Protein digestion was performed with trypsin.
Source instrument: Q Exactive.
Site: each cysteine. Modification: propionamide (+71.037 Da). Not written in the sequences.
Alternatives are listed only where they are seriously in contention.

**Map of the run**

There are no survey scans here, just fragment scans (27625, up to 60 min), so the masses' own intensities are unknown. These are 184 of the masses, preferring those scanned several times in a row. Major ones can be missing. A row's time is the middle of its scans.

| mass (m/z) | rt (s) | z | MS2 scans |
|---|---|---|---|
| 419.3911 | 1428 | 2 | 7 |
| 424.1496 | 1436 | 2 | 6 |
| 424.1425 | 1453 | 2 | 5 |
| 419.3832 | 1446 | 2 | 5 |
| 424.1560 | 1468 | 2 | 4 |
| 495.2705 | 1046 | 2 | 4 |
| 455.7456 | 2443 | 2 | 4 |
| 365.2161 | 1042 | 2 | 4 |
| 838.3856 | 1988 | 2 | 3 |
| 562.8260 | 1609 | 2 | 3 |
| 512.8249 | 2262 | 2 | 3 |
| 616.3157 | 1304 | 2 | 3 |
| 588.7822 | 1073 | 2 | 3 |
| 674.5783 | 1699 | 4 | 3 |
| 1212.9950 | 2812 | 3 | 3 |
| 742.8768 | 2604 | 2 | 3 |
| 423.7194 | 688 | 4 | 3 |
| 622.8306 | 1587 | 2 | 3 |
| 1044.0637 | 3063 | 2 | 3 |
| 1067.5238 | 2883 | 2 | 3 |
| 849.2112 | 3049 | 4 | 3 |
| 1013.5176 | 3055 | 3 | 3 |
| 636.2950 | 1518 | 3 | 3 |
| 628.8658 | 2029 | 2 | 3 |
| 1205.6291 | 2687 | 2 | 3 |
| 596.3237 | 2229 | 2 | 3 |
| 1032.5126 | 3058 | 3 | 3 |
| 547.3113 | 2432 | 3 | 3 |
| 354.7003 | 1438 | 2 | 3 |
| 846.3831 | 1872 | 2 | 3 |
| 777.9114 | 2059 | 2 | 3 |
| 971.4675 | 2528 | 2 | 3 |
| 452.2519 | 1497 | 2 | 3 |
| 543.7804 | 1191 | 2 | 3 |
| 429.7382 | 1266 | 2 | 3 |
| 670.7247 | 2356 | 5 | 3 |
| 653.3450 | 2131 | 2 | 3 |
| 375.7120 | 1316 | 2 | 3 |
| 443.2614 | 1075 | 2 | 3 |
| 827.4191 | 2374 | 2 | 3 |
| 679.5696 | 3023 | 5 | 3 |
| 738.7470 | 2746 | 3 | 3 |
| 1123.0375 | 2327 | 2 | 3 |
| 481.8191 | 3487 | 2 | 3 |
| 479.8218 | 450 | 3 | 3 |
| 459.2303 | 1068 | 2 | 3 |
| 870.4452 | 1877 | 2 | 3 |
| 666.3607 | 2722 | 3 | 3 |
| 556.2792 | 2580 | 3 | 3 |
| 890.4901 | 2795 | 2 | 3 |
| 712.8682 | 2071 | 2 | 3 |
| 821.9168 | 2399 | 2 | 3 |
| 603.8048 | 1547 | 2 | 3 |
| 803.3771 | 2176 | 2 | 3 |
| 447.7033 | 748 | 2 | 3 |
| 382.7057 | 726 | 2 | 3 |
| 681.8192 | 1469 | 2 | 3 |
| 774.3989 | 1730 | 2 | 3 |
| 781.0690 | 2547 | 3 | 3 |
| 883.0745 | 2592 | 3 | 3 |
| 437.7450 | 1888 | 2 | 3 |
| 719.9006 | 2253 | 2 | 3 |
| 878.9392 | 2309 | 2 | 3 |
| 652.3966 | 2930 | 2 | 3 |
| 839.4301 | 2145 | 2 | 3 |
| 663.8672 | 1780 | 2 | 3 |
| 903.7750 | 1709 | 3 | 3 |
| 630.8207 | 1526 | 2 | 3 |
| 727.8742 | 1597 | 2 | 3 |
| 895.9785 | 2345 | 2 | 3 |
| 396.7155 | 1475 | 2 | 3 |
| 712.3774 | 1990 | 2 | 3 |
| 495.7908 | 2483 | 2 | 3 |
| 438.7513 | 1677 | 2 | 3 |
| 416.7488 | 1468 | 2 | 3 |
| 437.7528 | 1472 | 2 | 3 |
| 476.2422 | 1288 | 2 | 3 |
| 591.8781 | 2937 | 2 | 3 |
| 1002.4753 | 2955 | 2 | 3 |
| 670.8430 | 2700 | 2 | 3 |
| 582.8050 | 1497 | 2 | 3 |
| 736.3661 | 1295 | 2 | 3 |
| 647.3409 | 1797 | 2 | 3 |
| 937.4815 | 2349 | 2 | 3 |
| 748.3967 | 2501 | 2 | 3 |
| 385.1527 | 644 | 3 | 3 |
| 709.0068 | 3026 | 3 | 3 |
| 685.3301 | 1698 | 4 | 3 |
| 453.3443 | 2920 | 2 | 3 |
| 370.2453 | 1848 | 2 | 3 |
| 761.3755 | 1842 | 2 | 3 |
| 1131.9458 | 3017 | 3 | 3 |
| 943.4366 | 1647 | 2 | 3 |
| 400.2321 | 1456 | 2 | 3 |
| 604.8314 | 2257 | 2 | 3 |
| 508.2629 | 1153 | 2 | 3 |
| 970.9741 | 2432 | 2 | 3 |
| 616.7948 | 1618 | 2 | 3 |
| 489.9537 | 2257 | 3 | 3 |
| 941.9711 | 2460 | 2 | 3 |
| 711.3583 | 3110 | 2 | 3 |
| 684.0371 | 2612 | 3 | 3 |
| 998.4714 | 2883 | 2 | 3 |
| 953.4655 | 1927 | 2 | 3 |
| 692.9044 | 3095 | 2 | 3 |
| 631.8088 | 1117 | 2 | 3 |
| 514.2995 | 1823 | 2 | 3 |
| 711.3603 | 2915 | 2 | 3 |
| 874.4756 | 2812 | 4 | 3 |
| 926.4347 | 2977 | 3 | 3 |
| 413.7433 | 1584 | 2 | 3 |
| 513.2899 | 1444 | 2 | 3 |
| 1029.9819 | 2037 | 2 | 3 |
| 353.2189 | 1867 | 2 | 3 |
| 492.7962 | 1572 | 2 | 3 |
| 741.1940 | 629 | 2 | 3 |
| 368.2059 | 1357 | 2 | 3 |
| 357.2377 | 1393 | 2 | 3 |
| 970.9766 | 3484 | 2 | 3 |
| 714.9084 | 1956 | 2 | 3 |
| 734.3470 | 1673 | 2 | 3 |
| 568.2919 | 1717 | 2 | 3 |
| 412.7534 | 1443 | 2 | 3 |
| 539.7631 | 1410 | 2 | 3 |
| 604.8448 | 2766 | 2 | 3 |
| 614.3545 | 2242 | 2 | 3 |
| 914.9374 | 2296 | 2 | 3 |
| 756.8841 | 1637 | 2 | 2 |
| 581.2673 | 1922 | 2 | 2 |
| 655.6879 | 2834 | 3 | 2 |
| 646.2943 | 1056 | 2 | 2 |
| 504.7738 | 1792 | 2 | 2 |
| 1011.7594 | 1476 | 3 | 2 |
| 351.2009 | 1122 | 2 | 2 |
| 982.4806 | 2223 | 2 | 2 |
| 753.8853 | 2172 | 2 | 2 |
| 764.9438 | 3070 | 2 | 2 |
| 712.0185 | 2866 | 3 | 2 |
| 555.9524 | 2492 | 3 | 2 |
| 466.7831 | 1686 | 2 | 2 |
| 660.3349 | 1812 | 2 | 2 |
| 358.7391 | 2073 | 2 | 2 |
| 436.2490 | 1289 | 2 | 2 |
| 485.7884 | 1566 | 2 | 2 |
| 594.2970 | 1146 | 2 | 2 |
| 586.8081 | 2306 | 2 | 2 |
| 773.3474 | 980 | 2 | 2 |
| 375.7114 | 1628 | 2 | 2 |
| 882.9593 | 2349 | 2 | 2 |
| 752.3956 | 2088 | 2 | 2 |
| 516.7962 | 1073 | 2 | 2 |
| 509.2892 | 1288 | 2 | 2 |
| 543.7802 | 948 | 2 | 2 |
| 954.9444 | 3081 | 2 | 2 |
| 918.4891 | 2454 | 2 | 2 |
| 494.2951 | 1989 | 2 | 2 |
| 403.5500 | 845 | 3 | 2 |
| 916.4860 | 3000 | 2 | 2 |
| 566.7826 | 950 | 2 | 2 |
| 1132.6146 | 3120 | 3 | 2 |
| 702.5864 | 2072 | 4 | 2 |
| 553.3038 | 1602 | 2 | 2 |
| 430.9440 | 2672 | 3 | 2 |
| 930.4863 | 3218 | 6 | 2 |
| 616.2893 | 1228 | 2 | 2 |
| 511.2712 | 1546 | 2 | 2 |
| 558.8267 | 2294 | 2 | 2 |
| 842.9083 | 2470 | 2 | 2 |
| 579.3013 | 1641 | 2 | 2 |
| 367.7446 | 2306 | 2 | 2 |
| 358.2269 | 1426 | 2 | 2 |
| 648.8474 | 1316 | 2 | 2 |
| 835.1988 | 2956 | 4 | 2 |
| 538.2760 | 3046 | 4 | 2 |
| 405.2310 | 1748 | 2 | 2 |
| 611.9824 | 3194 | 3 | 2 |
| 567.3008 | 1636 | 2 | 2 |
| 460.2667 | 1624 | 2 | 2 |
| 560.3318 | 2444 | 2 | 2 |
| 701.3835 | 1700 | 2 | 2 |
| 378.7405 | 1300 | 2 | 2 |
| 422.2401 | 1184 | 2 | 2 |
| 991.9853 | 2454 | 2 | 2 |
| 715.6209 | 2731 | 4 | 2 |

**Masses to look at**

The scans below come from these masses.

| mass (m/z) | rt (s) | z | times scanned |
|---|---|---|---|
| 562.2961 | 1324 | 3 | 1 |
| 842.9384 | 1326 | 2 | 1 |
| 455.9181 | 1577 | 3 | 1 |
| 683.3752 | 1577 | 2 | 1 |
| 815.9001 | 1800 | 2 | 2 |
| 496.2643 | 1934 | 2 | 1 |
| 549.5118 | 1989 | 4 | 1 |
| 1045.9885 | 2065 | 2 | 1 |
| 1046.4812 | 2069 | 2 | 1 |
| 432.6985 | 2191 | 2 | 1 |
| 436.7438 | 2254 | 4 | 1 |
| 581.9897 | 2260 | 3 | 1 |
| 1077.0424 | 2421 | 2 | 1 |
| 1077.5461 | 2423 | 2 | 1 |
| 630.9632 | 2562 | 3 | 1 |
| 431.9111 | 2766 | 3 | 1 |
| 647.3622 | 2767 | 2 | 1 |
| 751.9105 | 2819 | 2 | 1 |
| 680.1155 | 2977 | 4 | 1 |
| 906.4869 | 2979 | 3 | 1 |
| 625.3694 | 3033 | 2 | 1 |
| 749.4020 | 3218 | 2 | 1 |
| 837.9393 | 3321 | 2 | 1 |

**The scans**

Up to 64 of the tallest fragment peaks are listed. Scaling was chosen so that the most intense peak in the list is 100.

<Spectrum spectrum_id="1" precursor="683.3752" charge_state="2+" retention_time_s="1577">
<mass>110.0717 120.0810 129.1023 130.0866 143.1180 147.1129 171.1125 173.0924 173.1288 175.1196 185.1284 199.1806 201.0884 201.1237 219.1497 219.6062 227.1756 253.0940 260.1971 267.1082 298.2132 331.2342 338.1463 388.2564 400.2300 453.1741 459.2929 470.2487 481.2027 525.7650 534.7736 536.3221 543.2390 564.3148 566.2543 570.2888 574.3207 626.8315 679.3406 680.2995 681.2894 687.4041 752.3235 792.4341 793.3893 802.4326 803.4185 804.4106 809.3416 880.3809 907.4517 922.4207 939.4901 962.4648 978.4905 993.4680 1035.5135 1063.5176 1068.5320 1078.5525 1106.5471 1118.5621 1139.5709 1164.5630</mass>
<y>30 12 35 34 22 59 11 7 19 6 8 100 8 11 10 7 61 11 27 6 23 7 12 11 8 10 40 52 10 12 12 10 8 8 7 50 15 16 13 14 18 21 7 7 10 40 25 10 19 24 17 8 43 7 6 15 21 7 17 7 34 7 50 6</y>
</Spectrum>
Peak labels: 147.1129 = y1 | 260.1971 = y2 | 331.2342 = y3 | 388.2564 = y4 | 459.2929 = y5 | 574.3207 = y6 | 687.4041 = y7 | 802.4326 = y8 | 939.4901 = y9 | 470.2487 = y9++ | 1068.5320 = y10 | 534.7736 = y10++ | 1139.5709 = y11 | 570.2888 = y11++ | 626.8315 = y12++ | 227.1756 = b2 | 298.2132 = b3 | 564.3148 = b5 | 679.3406 = b6 | 907.4517 = b8 | 978.4905 = b9 | 1035.5135 = b10 | 1106.5471 = b11 | 129.1023 = y1-H2O | 130.0866 = y1-NH3 | 525.7650 = y10-H2O++ | 199.1806 = a2 | 536.3221 = a5 | 1078.5525 = a11 | 173.0924 = int AE-CO | 185.1284 = int IA | 201.0884 = int AE | 253.0940 = int HD | 267.1082 = int EH | 338.1463 = int AEH | 453.1741 = int AEHD | 481.2027 = int HDLD | 110.0717 = imm. H
ID: LIAEHDLDAGAIK (confidence 0.99)

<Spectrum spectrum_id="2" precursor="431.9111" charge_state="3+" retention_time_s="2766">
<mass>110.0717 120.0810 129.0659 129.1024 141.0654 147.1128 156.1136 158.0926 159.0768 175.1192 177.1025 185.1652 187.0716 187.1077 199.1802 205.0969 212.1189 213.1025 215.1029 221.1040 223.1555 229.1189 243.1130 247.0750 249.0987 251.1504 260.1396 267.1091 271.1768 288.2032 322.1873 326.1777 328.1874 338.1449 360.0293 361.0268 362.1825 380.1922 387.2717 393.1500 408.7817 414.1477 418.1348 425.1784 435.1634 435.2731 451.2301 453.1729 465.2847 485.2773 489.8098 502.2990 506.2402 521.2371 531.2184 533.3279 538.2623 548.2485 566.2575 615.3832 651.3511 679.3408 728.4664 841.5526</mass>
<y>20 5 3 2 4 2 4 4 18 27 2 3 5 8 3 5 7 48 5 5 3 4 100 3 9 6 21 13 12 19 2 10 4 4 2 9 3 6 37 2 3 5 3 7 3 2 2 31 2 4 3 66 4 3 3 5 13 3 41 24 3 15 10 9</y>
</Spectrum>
Peak labels: 175.1192 = y1 | 288.2032 = y2 | 387.2717 = y3 | 502.2990 = y4 | 615.3832 = y5 | 728.4664 = y6 | 841.5526 = y7 | 489.8098 = y8++ | 187.0716 = b2 | 453.1729 = b4 | 566.2575 = b5 | 679.3408 = b6 | 158.0926 = y1-NH3 | 271.1768 = y2-NH3 | 485.2773 = y4-NH3 | 435.1634 = b4-H2O | 548.2485 = b5-H2O | 159.0768 = a2 | 425.1784 = a4 | 538.2623 = a5 | 651.3511 = a6 | 187.1077 = int DV-CO | 215.1029 = int DV | 223.1555 = int HL-CO | 229.1189 = int ID | 249.0987 = int EH-H2O | 251.1504 = int HL | 267.1091 = int EH | 328.1874 = int IDV | 338.1449 = int AEH | 362.1825 = int EHL-H2O | 380.1922 = int EHL | 451.2301 = int AEHL | 110.0717 = imm. H
ID: DAEHLIIDVIR (confidence 0.99)

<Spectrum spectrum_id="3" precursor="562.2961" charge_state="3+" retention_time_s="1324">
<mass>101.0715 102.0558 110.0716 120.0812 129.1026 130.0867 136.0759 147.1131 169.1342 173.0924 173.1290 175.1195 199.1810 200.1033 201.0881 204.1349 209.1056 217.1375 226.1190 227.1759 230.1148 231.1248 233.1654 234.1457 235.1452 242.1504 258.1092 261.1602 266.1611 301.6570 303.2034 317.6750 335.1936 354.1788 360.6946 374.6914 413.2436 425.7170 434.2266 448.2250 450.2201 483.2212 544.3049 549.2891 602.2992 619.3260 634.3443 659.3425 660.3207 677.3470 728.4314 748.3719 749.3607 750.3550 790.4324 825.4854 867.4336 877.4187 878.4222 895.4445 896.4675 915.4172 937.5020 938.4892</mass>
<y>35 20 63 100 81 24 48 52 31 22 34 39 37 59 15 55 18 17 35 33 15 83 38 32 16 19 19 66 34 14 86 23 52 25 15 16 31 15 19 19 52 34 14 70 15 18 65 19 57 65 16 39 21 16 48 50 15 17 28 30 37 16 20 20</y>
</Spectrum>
Peak labels: 147.1131 = y1 | 234.1457 = y2 | 335.1936 = y3 | 450.2201 = y4 | 549.2891 = y5 | 677.3470 = y6 | 790.4324 = y7 | 937.5020 = y8 | 266.1611 = b2 | 619.3260 = b5 | 748.3719 = b6 | 374.6914 = b6++ | 895.4445 = b7 | 448.2250 = b7++ | 129.1026 = y1-H2O | 130.0867 = y1-NH3 | 659.3425 = y6-H2O | 660.3207 = y6-NH3 | 301.6570 = b5-NH3++ | 878.4222 = b7-NH3 | 354.1788 = int PQQ | 483.2212 = int PQQE | 101.0715 = imm. Q | 102.0558 = imm. E | 110.0716 = imm. H | 120.0812 = imm. F
ID: KHPQQEFLQVDTSK (confidence 0.99)

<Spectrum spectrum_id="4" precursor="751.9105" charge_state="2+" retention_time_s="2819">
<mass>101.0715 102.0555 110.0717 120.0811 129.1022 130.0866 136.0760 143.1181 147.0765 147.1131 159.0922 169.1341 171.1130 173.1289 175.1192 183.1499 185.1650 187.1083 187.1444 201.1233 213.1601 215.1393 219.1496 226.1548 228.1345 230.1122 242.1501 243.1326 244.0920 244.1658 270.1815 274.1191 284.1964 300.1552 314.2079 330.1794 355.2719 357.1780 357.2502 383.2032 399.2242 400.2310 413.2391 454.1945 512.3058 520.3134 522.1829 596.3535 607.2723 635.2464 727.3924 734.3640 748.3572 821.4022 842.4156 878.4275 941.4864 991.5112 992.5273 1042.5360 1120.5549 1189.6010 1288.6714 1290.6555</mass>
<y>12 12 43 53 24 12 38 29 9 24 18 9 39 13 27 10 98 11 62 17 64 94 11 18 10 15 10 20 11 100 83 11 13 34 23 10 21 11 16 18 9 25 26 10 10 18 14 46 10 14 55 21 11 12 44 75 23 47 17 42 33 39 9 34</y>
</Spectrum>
Peak labels: 175.1192 = y1 | 400.2310 = y4 | 596.3535 = y6 | 727.3924 = y7 | 842.4156 = y8 | 941.4864 = y9 | 1042.5360 = y10 | 1189.6010 = y11 | 1288.6714 = y12 | 215.1393 = b2 | 314.2079 = b3 | 383.2032 = y4-NH3 | 187.1444 = a2 | 120.0811 = imm. F
ID: TLVFTVDMPVPGAR (confidence 0.99)

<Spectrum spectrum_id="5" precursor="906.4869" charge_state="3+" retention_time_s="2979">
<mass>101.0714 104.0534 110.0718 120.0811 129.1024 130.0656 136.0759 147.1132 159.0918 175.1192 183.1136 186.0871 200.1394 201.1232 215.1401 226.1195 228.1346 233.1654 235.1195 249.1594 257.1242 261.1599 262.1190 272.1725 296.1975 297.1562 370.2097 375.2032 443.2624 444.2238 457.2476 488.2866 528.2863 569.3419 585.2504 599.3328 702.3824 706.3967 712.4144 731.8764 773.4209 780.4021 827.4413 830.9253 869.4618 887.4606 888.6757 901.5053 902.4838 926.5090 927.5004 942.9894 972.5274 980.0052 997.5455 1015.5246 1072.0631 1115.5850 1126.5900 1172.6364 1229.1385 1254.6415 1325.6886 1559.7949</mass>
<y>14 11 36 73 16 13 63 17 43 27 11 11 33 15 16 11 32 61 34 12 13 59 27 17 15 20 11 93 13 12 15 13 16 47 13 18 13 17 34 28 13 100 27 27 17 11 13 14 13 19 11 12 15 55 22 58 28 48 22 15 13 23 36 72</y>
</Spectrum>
Peak labels: 175.1192 = y1 | 272.1725 = y2 | 457.2476 = y5 | 528.2863 = y6 | 599.3328 = y7 | 712.4144 = y8 | 827.4413 = y9 | 926.5090 = y10 | 997.5455 = y11 | 1126.5900 = y12 | 1254.6415 = y13 | 1325.6886 = y14 | 731.8764 = y15++ | 1559.7949 = y16 | 780.4021 = y16++ | 830.9253 = y17++ | 887.4606 = y18++ | 980.0052 = y20++ | 1015.5246 = y21++ | 1072.0631 = y22++ | 1115.5850 = y23++ | 1229.1385 = y25++ | 261.1599 = b2 | 375.2032 = b3 | 488.2866 = b4 | 942.9894 = y19-NH3++ | 927.5004 = b9-NH3 | 233.1654 = a2 | 183.1136 = int LS-H2O | 186.0871 = int GQ | 200.1394 = int NL-CO | 201.1232 = int LS | 215.1401 = int LT | 226.1195 = int AGP | 228.1346 = int NL | 235.1195 = int PH | 257.1242 = int AGQ | 262.1190 = int FN | 370.2097 = int LAGQ | 101.0714 = imm. Q | 110.0718 = imm. H | 120.0811 = imm. F
ID: LFNLSLAGQLTPHAQEAVDIAAGAGPR (confidence 0.99)

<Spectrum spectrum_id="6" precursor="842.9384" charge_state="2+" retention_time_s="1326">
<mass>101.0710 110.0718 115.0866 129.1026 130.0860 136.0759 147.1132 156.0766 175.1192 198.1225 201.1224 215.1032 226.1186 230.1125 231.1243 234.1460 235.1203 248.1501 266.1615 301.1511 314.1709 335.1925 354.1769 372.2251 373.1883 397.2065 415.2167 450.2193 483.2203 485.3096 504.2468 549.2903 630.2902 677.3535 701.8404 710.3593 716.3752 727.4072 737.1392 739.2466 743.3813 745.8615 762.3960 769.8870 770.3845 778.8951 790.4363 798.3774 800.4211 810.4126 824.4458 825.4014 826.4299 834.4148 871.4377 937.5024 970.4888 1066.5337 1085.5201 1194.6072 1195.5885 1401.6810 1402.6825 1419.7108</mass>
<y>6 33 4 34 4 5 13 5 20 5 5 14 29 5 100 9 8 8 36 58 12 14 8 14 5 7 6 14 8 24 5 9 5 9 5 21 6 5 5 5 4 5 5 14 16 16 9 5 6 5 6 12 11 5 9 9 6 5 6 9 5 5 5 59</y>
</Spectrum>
The same neutral mass as scan 3, in a different charge state and at about the same time. Shared peaks include scan 3's y1, y2, y3, y4, y5, y6, y7 and y8.
Peak labels: 147.1132 = y1 | 234.1460 = y2 | 335.1925 = y3 | 450.2193 = y4 | 549.2903 = y5 | 677.3535 = y6 | 790.4363 = y7 | 937.5024 = y8 | 1066.5337 = y9 | 1194.6072 = y10 | 1419.7108 = y12 | 710.3593 = y12++ | 778.8951 = y13++ | 266.1615 = b2 | 769.8870 = b13++ | 129.1026 = y1-H2O | 130.0860 = y1-NH3 | 1401.6810 = y12-H2O | 1402.6825 = y12-NH3 | 701.8404 = y12-NH3++ | 770.3845 = y13-NH3++ | 248.1501 = b2-H2O | 834.4148 = p-NH3++ | 354.1769 = int PQQ | 483.2203 = int PQQE | 630.2902 = int PQQEF | 101.0710 = imm. Q | 110.0718 = imm. H
ID: KHPQQEFLQVDTSK (confidence 0.99)

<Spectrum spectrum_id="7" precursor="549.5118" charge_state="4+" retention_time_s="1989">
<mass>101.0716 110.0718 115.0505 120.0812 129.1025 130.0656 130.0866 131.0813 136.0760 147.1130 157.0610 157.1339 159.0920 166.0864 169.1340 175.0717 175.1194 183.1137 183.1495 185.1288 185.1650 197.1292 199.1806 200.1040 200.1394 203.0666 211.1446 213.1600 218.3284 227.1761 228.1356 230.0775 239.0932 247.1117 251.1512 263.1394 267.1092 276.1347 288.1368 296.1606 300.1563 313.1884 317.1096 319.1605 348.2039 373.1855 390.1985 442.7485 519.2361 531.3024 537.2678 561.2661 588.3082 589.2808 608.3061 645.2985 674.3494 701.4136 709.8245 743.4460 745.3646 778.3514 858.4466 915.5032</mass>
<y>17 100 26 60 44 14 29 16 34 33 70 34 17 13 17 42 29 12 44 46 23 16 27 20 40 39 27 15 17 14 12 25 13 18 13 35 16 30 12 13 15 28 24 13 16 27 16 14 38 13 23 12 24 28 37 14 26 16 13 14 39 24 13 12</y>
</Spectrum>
Peak labels: -
ID: unassigned

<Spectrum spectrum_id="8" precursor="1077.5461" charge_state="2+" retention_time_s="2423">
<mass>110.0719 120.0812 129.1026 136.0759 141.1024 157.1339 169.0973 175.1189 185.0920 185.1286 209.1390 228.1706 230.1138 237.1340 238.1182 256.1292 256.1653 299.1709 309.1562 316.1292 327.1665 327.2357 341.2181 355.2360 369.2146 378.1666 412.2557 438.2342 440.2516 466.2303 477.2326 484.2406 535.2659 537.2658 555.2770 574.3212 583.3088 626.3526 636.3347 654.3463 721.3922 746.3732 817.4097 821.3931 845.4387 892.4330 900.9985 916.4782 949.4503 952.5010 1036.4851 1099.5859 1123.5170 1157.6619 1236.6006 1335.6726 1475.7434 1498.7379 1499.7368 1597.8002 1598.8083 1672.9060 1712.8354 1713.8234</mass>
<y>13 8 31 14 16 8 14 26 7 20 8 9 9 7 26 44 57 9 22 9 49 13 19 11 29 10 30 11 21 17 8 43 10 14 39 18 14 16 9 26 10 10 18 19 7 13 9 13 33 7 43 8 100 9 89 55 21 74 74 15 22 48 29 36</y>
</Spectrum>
Peak labels: 175.1189 = y1 | 535.2659 = y5 | 821.3931 = y8 | 892.4330 = y9 | 949.4503 = y10 | 1036.4851 = y11 | 1123.5170 = y12 | 1236.6006 = y13 | 1335.6726 = y14 | 1498.7379 = y15 | 1597.8002 = y16 | 1712.8354 = y17 | 169.0973 = b2 | 256.1292 = b3 | 327.1665 = b4 | 440.2516 = b5 | 555.2770 = b6 | 654.3463 = b7 | 817.4097 = b8 | 916.4782 = b9 | 238.1182 = b3-H2O | 309.1562 = b4-H2O | 537.2658 = b6-H2O | 636.3347 = b7-H2O | 141.1024 = a2 | 299.1709 = a4 | 412.2557 = a5 | 626.3526 = a7 | 157.1339 = int AI-CO | 185.0920 = int PS | 185.1286 = int AI | 230.1138 = int TQ | 369.2146 = int PSAI | 378.1666 = int DVY | 477.2326 = int DVYV | 484.2406 = int PSAID | 583.3088 = int PSAIDV | 136.0759 = imm. Y | 1499.7368 = y15 iso1 | 1598.8083 = y16 iso1
ID: APSAIDVYVISSGAGTQSAAMR via the M+2 peak (confidence 0.99)

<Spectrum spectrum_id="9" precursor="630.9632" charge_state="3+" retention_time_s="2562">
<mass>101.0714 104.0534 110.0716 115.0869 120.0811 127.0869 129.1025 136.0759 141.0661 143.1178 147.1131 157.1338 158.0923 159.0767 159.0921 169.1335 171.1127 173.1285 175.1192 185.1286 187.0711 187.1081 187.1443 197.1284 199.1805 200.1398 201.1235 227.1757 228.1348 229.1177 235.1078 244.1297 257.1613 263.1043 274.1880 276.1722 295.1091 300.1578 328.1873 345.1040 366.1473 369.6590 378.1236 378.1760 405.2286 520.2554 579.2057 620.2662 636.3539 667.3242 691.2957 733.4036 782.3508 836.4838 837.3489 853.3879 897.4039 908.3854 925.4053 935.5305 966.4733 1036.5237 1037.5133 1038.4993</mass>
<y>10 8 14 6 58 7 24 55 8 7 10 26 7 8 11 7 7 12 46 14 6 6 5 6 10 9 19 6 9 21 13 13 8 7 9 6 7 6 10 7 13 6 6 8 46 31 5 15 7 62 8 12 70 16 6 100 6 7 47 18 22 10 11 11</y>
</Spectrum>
Peak labels: 175.1192 = y1 | 274.1880 = y2 | 405.2286 = y3 | 520.2554 = y4 | 667.3242 = y5 | 782.3508 = y6 | 853.3879 = y7 | 966.4733 = y8 | 1037.5133 = y9 | 276.1722 = b2 | 620.2662 = b5 | 925.4053 = b8 | 1038.4993 = b9 | 158.0923 = y1-NH3 | 257.1613 = y2-NH3 | 837.3489 = b7-NH3 | 908.3854 = b8-NH3 | 157.1338 = int AI-CO | 159.0767 = int AD-CO | 185.1286 = int AI | 187.0711 = int AD | 235.1078 = int YA | 244.1297 = int KD | 263.1043 = int DF | 300.1578 = int IAD | 345.1040 = int DND | 104.0534 = imm. M | 120.0811 = imm. F | 136.0759 = imm. Y
ID: FKDNDYAAIADFDMVR (confidence 0.98)

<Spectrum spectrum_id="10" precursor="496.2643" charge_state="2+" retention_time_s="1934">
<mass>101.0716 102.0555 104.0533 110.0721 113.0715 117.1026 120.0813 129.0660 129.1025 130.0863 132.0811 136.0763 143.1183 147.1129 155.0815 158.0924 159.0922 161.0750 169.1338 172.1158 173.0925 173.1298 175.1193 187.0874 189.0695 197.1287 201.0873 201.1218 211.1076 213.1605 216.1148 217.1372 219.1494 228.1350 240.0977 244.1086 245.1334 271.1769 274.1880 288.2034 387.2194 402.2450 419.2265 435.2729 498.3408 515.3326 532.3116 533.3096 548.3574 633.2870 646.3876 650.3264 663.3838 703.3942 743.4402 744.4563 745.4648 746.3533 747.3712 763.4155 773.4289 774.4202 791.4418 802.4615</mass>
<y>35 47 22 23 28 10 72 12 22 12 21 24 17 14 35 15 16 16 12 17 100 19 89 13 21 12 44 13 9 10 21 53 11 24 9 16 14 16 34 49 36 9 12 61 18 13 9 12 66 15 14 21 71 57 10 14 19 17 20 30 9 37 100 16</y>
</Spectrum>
Peak labels: 175.1193 = y1 | 288.2034 = y2 | 435.2729 = y3 | 548.3574 = y4 | 663.3838 = y5 | 791.4418 = y6 | 201.0873 = b2 | 158.0924 = y1-NH3 | 271.1769 = y2-NH3 | 773.4289 = y6-H2O | 774.4202 = y6-NH3 | 387.2194 = y6-H2O++ | 173.0925 = a2 | 101.0716 = imm. Q | 102.0555 = imm. E | 120.0813 = imm. F
ID: AEQDLFLR (confidence 0.99)

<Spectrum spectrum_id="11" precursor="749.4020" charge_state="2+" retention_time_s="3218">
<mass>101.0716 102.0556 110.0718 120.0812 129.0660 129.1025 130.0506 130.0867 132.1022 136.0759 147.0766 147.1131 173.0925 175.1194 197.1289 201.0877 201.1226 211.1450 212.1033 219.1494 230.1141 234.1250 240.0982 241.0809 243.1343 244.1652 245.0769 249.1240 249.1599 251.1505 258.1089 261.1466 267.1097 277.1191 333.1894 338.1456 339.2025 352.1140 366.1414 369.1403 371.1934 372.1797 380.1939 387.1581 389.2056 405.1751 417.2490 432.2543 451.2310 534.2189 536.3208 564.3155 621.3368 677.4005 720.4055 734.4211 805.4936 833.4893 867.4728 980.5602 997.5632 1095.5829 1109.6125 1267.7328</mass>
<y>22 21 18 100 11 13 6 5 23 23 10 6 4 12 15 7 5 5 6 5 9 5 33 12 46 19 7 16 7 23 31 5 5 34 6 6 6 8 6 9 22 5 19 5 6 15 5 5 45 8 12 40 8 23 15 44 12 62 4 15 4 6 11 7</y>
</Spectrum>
Peak labels: 132.1022 = y1 | 261.1466 = y2 | 389.2056 = y3 | 251.1505 = b2 | 380.1939 = b3 | 451.2310 = b4 | 564.3155 = b5 | 677.4005 = b6 | 339.2025 = b6++ | 734.4211 = b7 | 833.4893 = b8 | 417.2490 = b8++ | 980.5602 = b9 | 243.1343 = y2-H2O | 371.1934 = y3-H2O | 372.1797 = y3-NH3 | 536.3208 = a5 | 805.4936 = a8 | 173.0925 = int EA-CO | 201.0877 = int EA | 230.1141 = int EQ-CO | 240.0982 = int EQ-H2O | 249.1240 = int FE-CO | 258.1089 = int EQ | 267.1097 = int HE | 277.1191 = int FE | 338.1456 = int HEA | 405.1751 = int FEQ | 534.2189 = int FEQE | 101.0716 = imm. Q | 102.0556 = imm. E | 110.0718 = imm. H | 120.0812 = imm. F
ID: LHEAILGVFEQEL (confidence 0.99)

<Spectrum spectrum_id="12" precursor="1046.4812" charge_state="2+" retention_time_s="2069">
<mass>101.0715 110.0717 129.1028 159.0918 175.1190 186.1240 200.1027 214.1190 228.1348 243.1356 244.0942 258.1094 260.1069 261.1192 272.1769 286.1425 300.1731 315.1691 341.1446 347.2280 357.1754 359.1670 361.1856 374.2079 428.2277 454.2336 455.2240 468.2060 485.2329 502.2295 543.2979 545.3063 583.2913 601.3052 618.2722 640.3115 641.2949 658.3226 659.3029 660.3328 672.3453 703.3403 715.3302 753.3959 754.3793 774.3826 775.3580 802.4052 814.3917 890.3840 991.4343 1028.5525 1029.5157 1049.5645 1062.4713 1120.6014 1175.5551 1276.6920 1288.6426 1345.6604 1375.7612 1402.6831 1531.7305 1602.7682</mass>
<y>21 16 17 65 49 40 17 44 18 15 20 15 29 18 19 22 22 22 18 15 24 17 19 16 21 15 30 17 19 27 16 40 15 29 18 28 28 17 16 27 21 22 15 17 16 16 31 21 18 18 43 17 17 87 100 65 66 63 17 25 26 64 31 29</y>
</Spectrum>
Peak labels: 175.1190 = y1 | 361.1856 = y3 | 545.3063 = y5 | 660.3328 = y6 | 775.3580 = y7 | 890.3840 = y8 | 991.4343 = y9 | 1062.4713 = y10 | 1175.5551 = y11 | 1288.6426 = y12 | 1345.6604 = y13 | 1402.6831 = y14 | 1531.7305 = y15 | 1602.7682 = y16 | 214.1190 = b2 | 315.1691 = b3 | 1029.5157 = b10 | 186.1240 = a2 | 228.1348 = int GGL | 244.0942 = int EGG | 258.1094 = int AEG | 357.1754 = int EGGL
ID: NVTCAEGGLIATDDDALADR via the M+1 peak (confidence 0.90)

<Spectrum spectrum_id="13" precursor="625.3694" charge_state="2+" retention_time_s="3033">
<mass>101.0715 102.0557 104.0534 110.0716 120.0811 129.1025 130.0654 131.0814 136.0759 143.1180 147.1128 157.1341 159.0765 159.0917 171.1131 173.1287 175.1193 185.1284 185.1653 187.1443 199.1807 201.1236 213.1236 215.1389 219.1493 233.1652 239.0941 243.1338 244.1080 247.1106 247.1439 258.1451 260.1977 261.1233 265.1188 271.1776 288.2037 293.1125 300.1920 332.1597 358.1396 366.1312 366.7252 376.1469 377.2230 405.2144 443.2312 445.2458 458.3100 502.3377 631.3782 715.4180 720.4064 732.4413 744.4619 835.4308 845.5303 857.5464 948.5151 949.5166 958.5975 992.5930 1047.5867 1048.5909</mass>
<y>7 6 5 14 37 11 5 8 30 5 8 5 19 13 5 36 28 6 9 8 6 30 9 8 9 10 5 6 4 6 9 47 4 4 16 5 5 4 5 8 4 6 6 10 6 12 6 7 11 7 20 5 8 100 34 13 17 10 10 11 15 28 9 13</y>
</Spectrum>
Peak labels: 175.1193 = y1 | 288.2037 = y2 | 732.4413 = y6 | 366.7252 = y6++ | 845.5303 = y7 | 992.5930 = y8 | 159.0765 = b2 | 258.1451 = b3 | 405.2144 = b4 | 271.1776 = y2-NH3 | 715.4180 = y6-NH3 | 131.0814 = a2 | 143.1180 = int AV-CO | 157.1341 = int AL-CO | 171.1131 = int AV | 185.1284 = int AL | 219.1493 = int VF-CO | 247.1439 = int VF | 261.1233 = int PY | 332.1597 = int PYA | 445.2458 = int IPYA | 120.0811 = imm. F | 136.0759 = imm. Y
ID: SAVFIPYALIR (confidence 0.99)

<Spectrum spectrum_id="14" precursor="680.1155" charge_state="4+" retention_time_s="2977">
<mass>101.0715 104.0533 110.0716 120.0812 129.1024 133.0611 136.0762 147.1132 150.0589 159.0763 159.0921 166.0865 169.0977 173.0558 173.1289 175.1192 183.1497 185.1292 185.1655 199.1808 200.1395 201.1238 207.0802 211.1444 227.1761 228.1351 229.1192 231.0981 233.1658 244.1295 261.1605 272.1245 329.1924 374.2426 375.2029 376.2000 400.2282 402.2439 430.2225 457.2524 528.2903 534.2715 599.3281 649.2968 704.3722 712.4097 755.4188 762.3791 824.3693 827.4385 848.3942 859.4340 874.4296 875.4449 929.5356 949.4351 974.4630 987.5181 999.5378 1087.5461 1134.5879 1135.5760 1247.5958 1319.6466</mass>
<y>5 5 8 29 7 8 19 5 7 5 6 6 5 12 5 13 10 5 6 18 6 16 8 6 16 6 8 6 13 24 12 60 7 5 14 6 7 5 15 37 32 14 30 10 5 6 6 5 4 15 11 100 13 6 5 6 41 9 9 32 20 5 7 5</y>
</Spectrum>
The same neutral mass as scan 5, in a different charge state and at about the same time. Recurring here: that scan's b2, b3, y1, y5, y6, y7, y8 and y9.
Peak labels: 175.1192 = y1 | 329.1924 = y3 | 400.2282 = y4 | 457.2524 = y5 | 528.2903 = y6 | 599.3281 = y7 | 712.4097 = y8 | 827.4385 = y9 | 261.1605 = b2 | 375.2029 = b3 | 233.1658 = a2 | 101.0715 = imm. Q | 110.0716 = imm. H | 120.0812 = imm. F
ID: LFNLSLAGQLTPHAQEAVDIAAGAGPR (confidence 0.90)

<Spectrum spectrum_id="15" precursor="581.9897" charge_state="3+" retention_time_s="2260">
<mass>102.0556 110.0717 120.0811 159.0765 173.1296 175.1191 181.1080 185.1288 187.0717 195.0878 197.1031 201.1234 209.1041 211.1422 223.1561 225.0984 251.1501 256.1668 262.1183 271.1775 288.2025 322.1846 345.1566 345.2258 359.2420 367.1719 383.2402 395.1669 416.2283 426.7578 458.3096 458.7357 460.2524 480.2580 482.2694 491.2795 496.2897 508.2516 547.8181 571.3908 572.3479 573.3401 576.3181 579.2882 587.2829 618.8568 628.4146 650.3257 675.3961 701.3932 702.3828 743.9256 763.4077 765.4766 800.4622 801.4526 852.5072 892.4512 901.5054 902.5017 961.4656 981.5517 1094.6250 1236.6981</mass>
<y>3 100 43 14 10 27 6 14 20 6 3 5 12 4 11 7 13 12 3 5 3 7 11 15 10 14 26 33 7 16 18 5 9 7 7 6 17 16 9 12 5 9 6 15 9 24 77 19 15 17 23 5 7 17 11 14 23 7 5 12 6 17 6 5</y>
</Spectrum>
Peak labels: 175.1191 = y1 | 288.2025 = y2 | 359.2420 = y3 | 458.3096 = y4 | 571.3908 = y5 | 628.4146 = y6 | 765.4766 = y7 | 383.2402 = y7++ | 852.5072 = y8 | 426.7578 = y8++ | 981.5517 = y9 | 491.2795 = y9++ | 1094.6250 = y10 | 547.8181 = y10++ | 1236.6981 = y12 | 618.8568 = y12++ | 675.3961 = y13++ | 743.9256 = y14++ | 496.2897 = y14+++ | 187.0717 = b2 | 395.1669 = b4 | 508.2516 = b5 | 579.2882 = b6 | 650.3257 = b7 | 763.4077 = b8 | 892.4512 = b9 | 587.2829 = b12++ | 271.1775 = y2-NH3 | 482.2694 = y9-H2O++ | 961.4656 = b10-H2O | 159.0765 = a2 | 367.1719 = a4 | 480.2580 = a5 | 576.3181 = p-NH3+++ | 181.1080 = int AH-CO | 185.1288 = int LA | 195.0878 = int HG | 197.1031 = int SH-CO | 209.1041 = int AH | 223.1561 = int HL-CO | 225.0984 = int SH | 251.1501 = int HL | 256.1668 = int LAA | 322.1846 = int AHL | 102.0556 = imm. E | 110.0717 = imm. H
ID: DAAHLAALESHGLVALR (confidence 0.99)
Further peaks fit a co-eluting peptide: GGFTVELNGIR, charge 2, m/z 581.82; its peaks: 262.1183 = b3 | 345.2258 = y3 | 572.3479 = y5 | 701.3932 = y6 | 800.4622 = y7 | 901.5054 = y8

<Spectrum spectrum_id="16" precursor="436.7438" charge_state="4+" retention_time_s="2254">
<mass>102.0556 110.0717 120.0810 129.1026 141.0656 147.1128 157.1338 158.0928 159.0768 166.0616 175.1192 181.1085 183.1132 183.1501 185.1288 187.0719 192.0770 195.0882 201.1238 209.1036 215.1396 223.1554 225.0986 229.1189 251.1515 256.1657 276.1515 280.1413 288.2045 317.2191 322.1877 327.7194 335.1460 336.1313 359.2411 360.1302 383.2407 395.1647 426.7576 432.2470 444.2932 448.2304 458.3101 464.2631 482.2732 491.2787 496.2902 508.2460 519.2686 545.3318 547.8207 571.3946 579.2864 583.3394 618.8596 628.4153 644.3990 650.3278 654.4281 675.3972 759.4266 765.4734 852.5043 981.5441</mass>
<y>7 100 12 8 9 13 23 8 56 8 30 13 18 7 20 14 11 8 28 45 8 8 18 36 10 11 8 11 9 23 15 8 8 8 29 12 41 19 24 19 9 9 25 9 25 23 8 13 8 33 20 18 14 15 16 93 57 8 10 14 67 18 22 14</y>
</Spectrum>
The same neutral mass as scan 15, at another charge and at about the same time. Shared peaks include that scan's y8, y8++, y9, y9++, y10++, y12++, y13++ and y14+++.
Peak labels: 175.1192 = y1 | 288.2045 = y2 | 359.2411 = y3 | 458.3101 = y4 | 571.3946 = y5 | 628.4153 = y6 | 765.4734 = y7 | 383.2407 = y7++ | 852.5043 = y8 | 426.7576 = y8++ | 981.5441 = y9 | 491.2787 = y9++ | 547.8207 = y10++ | 583.3394 = y11++ | 618.8596 = y12++ | 675.3972 = y13++ | 496.2902 = y14+++ | 187.0719 = b2 | 395.1647 = b4 | 579.2864 = b6 | 650.3278 = b7 | 158.0928 = y1-NH3 | 482.2732 = y9-H2O++ | 159.0768 = a2 | 157.1338 = int LA-CO | 181.1085 = int AH-CO | 185.1288 = int LA | 195.0882 = int HG | 209.1036 = int AH | 223.1554 = int HL-CO | 225.0986 = int SH | 251.1515 = int HL | 256.1657 = int LAA | 280.1413 = int AAH | 322.1877 = int AHL | 102.0556 = imm. E | 110.0717 = imm. H
ID: DAAHLAALESHGLVALR (confidence 0.99)

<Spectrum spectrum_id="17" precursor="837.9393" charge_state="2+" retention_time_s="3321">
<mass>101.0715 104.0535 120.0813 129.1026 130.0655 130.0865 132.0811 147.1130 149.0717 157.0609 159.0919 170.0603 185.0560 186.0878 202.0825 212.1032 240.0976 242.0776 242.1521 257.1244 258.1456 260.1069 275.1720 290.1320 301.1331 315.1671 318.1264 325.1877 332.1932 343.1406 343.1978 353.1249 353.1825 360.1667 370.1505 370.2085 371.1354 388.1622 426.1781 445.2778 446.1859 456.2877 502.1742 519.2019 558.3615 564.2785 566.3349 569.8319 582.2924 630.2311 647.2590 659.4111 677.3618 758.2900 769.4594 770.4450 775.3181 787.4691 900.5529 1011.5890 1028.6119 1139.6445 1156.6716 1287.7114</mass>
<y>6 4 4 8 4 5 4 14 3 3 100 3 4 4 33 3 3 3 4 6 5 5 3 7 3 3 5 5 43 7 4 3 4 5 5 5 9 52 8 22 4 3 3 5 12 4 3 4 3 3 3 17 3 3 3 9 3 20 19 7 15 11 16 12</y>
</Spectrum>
Peak labels: 147.1130 = y1 | 275.1720 = y2 | 332.1932 = y3 | 445.2778 = y4 | 558.3615 = y5 | 659.4111 = y6 | 787.4691 = y7 | 900.5529 = y8 | 1028.6119 = y9 | 1156.6716 = y10 | 1287.7114 = y11 | 202.0825 = b2 | 388.1622 = b3 | 519.2019 = b4 | 647.2590 = b5 | 775.3181 = b6 | 129.1026 = y1-H2O | 130.0865 = y1-NH3 | 258.1456 = y2-NH3 | 315.1671 = y3-NH3 | 769.4594 = y7-H2O | 770.4450 = y7-NH3 | 1011.5890 = y9-NH3 | 1139.6445 = y10-NH3 | 569.8319 = y10-H2O++ | 185.0560 = b2-NH3 | 370.1505 = b3-H2O | 371.1354 = b3-NH3 | 502.1742 = b4-NH3 | 630.2311 = b5-NH3 | 758.2900 = b6-NH3 | 360.1667 = a3 | 186.0878 = int GQ | 242.1521 = int QI | 257.1244 = int QQ | 260.1069 = int MQ | 290.1320 = int WM-CO | 318.1264 = int WM | 325.1877 = int IQT-H2O | 343.1978 = int IQT | 370.2085 = int QQI | 446.1859 = int WMQ | 101.0715 = imm. Q | 104.0535 = imm. M | 159.0919 = imm. W
ID: SNWMQQIQTLIGQK (confidence 0.99)

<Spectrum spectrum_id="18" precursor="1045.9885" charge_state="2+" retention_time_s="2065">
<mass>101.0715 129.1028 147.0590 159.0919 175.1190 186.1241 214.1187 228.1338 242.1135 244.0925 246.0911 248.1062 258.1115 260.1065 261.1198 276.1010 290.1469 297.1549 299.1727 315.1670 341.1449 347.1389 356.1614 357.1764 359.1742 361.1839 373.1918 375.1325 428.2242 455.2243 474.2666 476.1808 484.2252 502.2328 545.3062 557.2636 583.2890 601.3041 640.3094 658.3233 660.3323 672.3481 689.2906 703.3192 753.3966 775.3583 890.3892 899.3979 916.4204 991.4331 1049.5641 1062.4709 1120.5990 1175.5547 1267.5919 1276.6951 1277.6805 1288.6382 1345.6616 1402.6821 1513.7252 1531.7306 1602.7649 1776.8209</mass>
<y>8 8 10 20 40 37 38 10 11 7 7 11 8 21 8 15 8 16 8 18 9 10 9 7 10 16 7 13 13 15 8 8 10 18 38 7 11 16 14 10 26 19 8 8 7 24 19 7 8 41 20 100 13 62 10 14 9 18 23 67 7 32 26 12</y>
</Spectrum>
Peak labels: 175.1190 = y1 | 290.1469 = y2 | 361.1839 = y3 | 474.2666 = y4 | 545.3062 = y5 | 660.3323 = y6 | 775.3583 = y7 | 890.3892 = y8 | 991.4331 = y9 | 1062.4709 = y10 | 1175.5547 = y11 | 1288.6382 = y12 | 1345.6616 = y13 | 1402.6821 = y14 | 1531.7306 = y15 | 1602.7649 = y16 | 1776.8209 = y17 | 214.1187 = b2 | 315.1670 = b3 | 689.2906 = b6 | 916.4204 = b9 | 1513.7252 = y15-H2O | 297.1549 = b3-H2O | 899.3979 = b9-NH3 | 186.1241 = a2 | 228.1338 = int GGL | 244.0925 = int EGG | 246.0911 = int CA | 248.1062 = int TC-CO | 276.1010 = int TC | 347.1389 = int TCA | 375.1325 = int CAE | 476.1808 = int TCAE
ID: NVTCAEGGLIATDDDALADR (confidence 0.99)
Further peaks fit a co-eluting peptide: IGDAQTEVGVAPFGSSQVVTK, charge 2, m/z 1045.54; its peaks: 357.1764 = b4 | 1049.5641 = y10 | 1120.5990 = y11 | 1276.6951 = y13

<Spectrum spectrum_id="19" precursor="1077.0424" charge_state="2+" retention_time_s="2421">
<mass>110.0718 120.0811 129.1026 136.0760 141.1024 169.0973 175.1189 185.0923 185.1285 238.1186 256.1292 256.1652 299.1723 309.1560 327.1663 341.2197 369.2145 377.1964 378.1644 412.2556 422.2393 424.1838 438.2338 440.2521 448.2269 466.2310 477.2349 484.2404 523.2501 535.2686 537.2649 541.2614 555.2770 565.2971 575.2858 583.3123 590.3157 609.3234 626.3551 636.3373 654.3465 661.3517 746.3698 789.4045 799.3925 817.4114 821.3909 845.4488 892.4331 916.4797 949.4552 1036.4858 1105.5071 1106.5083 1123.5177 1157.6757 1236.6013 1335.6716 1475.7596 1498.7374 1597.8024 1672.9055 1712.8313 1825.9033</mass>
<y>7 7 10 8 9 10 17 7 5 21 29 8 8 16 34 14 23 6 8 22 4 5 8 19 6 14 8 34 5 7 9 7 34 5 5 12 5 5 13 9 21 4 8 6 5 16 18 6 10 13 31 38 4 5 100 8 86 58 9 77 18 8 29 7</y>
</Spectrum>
Peak labels: 175.1189 = y1 | 377.1964 = y3 | 535.2686 = y5 | 821.3909 = y8 | 892.4331 = y9 | 949.4552 = y10 | 1036.4858 = y11 | 1123.5177 = y12 | 1236.6013 = y13 | 1335.6716 = y14 | 1498.7374 = y15 | 1597.8024 = y16 | 1712.8313 = y17 | 1825.9033 = y18 | 169.0973 = b2 | 256.1292 = b3 | 327.1663 = b4 | 440.2521 = b5 | 555.2770 = b6 | 654.3465 = b7 | 817.4114 = b8 | 916.4797 = b9 | 746.3698 = y7-H2O | 1105.5071 = y12-H2O | 238.1186 = b3-H2O | 309.1560 = b4-H2O | 422.2393 = b5-H2O | 537.2649 = b6-H2O | 636.3373 = b7-H2O | 141.1024 = a2 | 299.1723 = a4 | 412.2556 = a5 | 626.3551 = a7 | 185.0923 = int PS | 185.1285 = int AI | 369.2145 = int PSAI | 378.1644 = int DVY | 477.2349 = int DVYV | 484.2404 = int PSAID | 583.3123 = int PSAIDV | 136.0760 = imm. Y | 1106.5083 = y12-H2O iso1
ID: APSAIDVYVISSGAGTQSAAMR via the M+1 peak (confidence 0.99)

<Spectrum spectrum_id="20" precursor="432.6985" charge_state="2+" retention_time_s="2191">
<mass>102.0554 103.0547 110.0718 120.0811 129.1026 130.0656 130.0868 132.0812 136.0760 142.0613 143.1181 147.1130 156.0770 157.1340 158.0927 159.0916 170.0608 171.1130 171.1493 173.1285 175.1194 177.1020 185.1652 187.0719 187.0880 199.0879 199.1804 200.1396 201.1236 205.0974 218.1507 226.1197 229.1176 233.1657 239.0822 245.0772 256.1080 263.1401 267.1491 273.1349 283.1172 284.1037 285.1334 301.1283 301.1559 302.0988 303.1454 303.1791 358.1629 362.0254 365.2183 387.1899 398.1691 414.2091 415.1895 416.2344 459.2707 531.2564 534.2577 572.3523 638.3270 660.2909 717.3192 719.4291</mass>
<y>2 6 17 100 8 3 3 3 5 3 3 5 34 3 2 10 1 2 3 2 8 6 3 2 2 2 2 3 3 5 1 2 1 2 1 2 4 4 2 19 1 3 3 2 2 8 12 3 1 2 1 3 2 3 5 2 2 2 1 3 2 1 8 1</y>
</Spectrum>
Peak labels: 156.0770 = y1 | 303.1454 = y2 | 531.2564 = y4 | 717.3192 = y6 | 205.0974 = b2 | 285.1334 = y2-H2O | 187.0880 = b2-H2O | 177.1020 = a2 | 187.0719 = int GE | 201.1236 = int DL-CO | 229.1176 = int DL | 245.0772 = int ED | 302.0988 = int GED | 358.1629 = int EDL | 102.0554 = imm. E | 110.0718 = imm. H | 120.0811 = imm. F
ID: FGEDLFH (confidence 0.99)

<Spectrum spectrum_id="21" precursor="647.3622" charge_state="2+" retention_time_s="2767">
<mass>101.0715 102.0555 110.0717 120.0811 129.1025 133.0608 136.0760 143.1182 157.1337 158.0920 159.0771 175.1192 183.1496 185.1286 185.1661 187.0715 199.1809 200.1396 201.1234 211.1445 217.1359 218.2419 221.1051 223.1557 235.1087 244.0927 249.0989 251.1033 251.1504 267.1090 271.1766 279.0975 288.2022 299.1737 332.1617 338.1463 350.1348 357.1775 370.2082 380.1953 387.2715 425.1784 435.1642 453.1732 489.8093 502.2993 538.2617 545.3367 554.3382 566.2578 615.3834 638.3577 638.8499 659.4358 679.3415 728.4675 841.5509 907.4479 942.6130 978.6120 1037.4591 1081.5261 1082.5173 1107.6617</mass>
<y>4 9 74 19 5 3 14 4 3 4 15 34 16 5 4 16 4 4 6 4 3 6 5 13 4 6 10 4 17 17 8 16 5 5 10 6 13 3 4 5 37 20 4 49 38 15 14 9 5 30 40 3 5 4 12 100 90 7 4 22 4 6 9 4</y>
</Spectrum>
Same neutral mass as scan 2, in a different charge state and at about the same time. Shared peaks include scan 2's y1, y2, y3, y4, y5, y6, y7 and y8++.
Peak labels: 175.1192 = y1 | 288.2022 = y2 | 387.2715 = y3 | 502.2993 = y4 | 615.3834 = y5 | 728.4675 = y6 | 841.5509 = y7 | 978.6120 = y8 | 489.8093 = y8++ | 1107.6617 = y9 | 187.0715 = b2 | 453.1732 = b4 | 566.2578 = b5 | 679.3415 = b6 | 907.4479 = b8 | 158.0920 = y1-NH3 | 271.1766 = y2-NH3 | 435.1642 = b4-H2O | 159.0771 = a2 | 425.1784 = a4 | 538.2617 = a5 | 638.3577 = p-H2O++ | 638.8499 = p-NH3++ | 223.1557 = int HL-CO | 249.0989 = int EH-H2O | 251.1504 = int HL | 267.1090 = int EH | 338.1463 = int AEH | 380.1953 = int EHL | 102.0555 = imm. E | 110.0717 = imm. H
ID: DAEHLIIDVIR (confidence 0.99)

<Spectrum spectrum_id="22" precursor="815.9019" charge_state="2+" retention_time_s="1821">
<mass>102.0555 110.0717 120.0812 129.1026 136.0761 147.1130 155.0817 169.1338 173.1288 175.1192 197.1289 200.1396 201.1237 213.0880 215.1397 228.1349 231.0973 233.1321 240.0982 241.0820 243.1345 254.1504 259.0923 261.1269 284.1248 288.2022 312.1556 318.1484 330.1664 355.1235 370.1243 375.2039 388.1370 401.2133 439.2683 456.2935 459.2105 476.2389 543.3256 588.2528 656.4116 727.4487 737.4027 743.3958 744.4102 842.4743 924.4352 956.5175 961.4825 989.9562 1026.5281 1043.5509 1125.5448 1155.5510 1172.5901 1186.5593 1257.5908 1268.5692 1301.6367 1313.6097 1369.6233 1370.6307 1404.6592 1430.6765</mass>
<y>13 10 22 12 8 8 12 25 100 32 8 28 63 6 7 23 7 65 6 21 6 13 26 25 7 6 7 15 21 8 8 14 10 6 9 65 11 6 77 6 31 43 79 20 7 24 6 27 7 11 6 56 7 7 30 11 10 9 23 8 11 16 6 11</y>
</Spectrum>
Peak labels: 175.1192 = y1 | 288.2022 = y2 | 456.2935 = y4 | 543.3256 = y5 | 656.4116 = y6 | 727.4487 = y7 | 842.4743 = y8 | 956.5175 = y9 | 1043.5509 = y10 | 1172.5901 = y11 | 1301.6367 = y12 | 1430.6765 = y13 | 201.1237 = b2 | 330.1664 = b3 | 459.2105 = b4 | 588.2528 = b5 | 439.2683 = y4-NH3 | 1026.5281 = y10-NH3 | 312.1556 = b3-H2O | 173.1288 = a2 | 215.1397 = int LE-CO | 231.0973 = int EE-CO | 241.0820 = int EE-H2O | 243.1345 = int LE | 259.0923 = int EE | 370.1243 = int EEE-H2O | 388.1370 = int EEE | 102.0555 = imm. E
ID: SLEEESNDALSPAIR (confidence 0.99)

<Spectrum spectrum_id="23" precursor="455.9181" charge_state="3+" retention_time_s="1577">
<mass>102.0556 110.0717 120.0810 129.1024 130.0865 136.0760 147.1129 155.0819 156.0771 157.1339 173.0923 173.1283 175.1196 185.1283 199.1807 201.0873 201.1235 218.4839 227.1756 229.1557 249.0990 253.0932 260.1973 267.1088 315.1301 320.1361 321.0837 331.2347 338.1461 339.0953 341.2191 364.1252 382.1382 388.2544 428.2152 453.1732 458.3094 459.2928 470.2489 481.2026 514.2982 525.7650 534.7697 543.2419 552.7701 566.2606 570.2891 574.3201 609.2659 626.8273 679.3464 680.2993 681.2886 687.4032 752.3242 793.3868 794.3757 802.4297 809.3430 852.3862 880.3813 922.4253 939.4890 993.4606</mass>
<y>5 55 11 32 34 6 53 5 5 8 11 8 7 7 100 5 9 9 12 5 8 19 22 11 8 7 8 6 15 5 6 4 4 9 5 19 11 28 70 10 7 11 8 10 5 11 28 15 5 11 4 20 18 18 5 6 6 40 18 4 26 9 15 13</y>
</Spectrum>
Same neutral mass as scan 1, at another charge and at about the same time. Recurring here: scan 1's y6, y7, y8, y9, y9++, y10++, y11++ and y12++.
Peak labels: 147.1129 = y1 | 260.1973 = y2 | 331.2347 = y3 | 388.2544 = y4 | 459.2928 = y5 | 574.3201 = y6 | 687.4032 = y7 | 802.4297 = y8 | 939.4890 = y9 | 470.2489 = y9++ | 534.7697 = y10++ | 570.2891 = y11++ | 626.8273 = y12++ | 227.1756 = b2 | 679.3464 = b6 | 129.1024 = y1-H2O | 130.0865 = y1-NH3 | 525.7650 = y10-H2O++ | 199.1807 = a2 | 157.1339 = int IA-CO | 173.0923 = int AE-CO | 185.1283 = int IA | 201.0873 = int AE | 249.0990 = int EH-H2O | 253.0932 = int HD | 267.1088 = int EH | 315.1301 = int DAGA | 320.1361 = int AEH-H2O | 338.1461 = int AEH | 364.1252 = int EHD-H2O | 382.1382 = int EHD | 453.1732 = int AEHD | 481.2026 = int HDLD | 102.0556 = imm. E | 110.0717 = imm. H
ID: LIAEHDLDAGAIK (confidence 0.99)

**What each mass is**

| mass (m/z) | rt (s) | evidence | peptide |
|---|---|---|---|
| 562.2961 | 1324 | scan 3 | KHPQQEFLQVDTSK |
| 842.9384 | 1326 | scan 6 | KHPQQEFLQVDTSK |
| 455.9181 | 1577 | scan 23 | LIAEHDLDAGAIK |
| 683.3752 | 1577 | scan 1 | LIAEHDLDAGAIK |
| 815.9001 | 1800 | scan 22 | SLEEESNDALSPAIR |
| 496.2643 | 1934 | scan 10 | AEQDLFLR |
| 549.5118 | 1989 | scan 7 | unknown |
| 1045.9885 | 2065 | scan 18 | NVTCAEGGLIATDDDALADR |
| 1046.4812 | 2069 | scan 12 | NVTCAEGGLIATDDDALADR via the M+1 peak |
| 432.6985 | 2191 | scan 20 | FGEDLFH |
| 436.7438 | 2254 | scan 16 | DAAHLAALESHGLVALR |
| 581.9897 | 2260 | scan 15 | DAAHLAALESHGLVALR |
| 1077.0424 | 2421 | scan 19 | APSAIDVYVISSGAGTQSAAMR via the M+1 peak |
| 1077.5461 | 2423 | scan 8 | APSAIDVYVISSGAGTQSAAMR via the M+2 peak |
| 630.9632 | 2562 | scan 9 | FKDNDYAAIADFDMVR |
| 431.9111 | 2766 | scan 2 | DAEHLIIDVIR |
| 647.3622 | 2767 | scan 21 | DAEHLIIDVIR |
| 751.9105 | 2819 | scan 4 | TLVFTVDMPVPGAR |
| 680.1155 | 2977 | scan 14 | LFNLSLAGQLTPHAQEAVDIAAGAGPR |
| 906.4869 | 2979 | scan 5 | LFNLSLAGQLTPHAQEAVDIAAGAGPR |
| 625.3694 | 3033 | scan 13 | SAVFIPYALIR |
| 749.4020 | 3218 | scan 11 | LHEAILGVFEQEL |
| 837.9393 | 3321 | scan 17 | SNWMQQIQTLIGQK |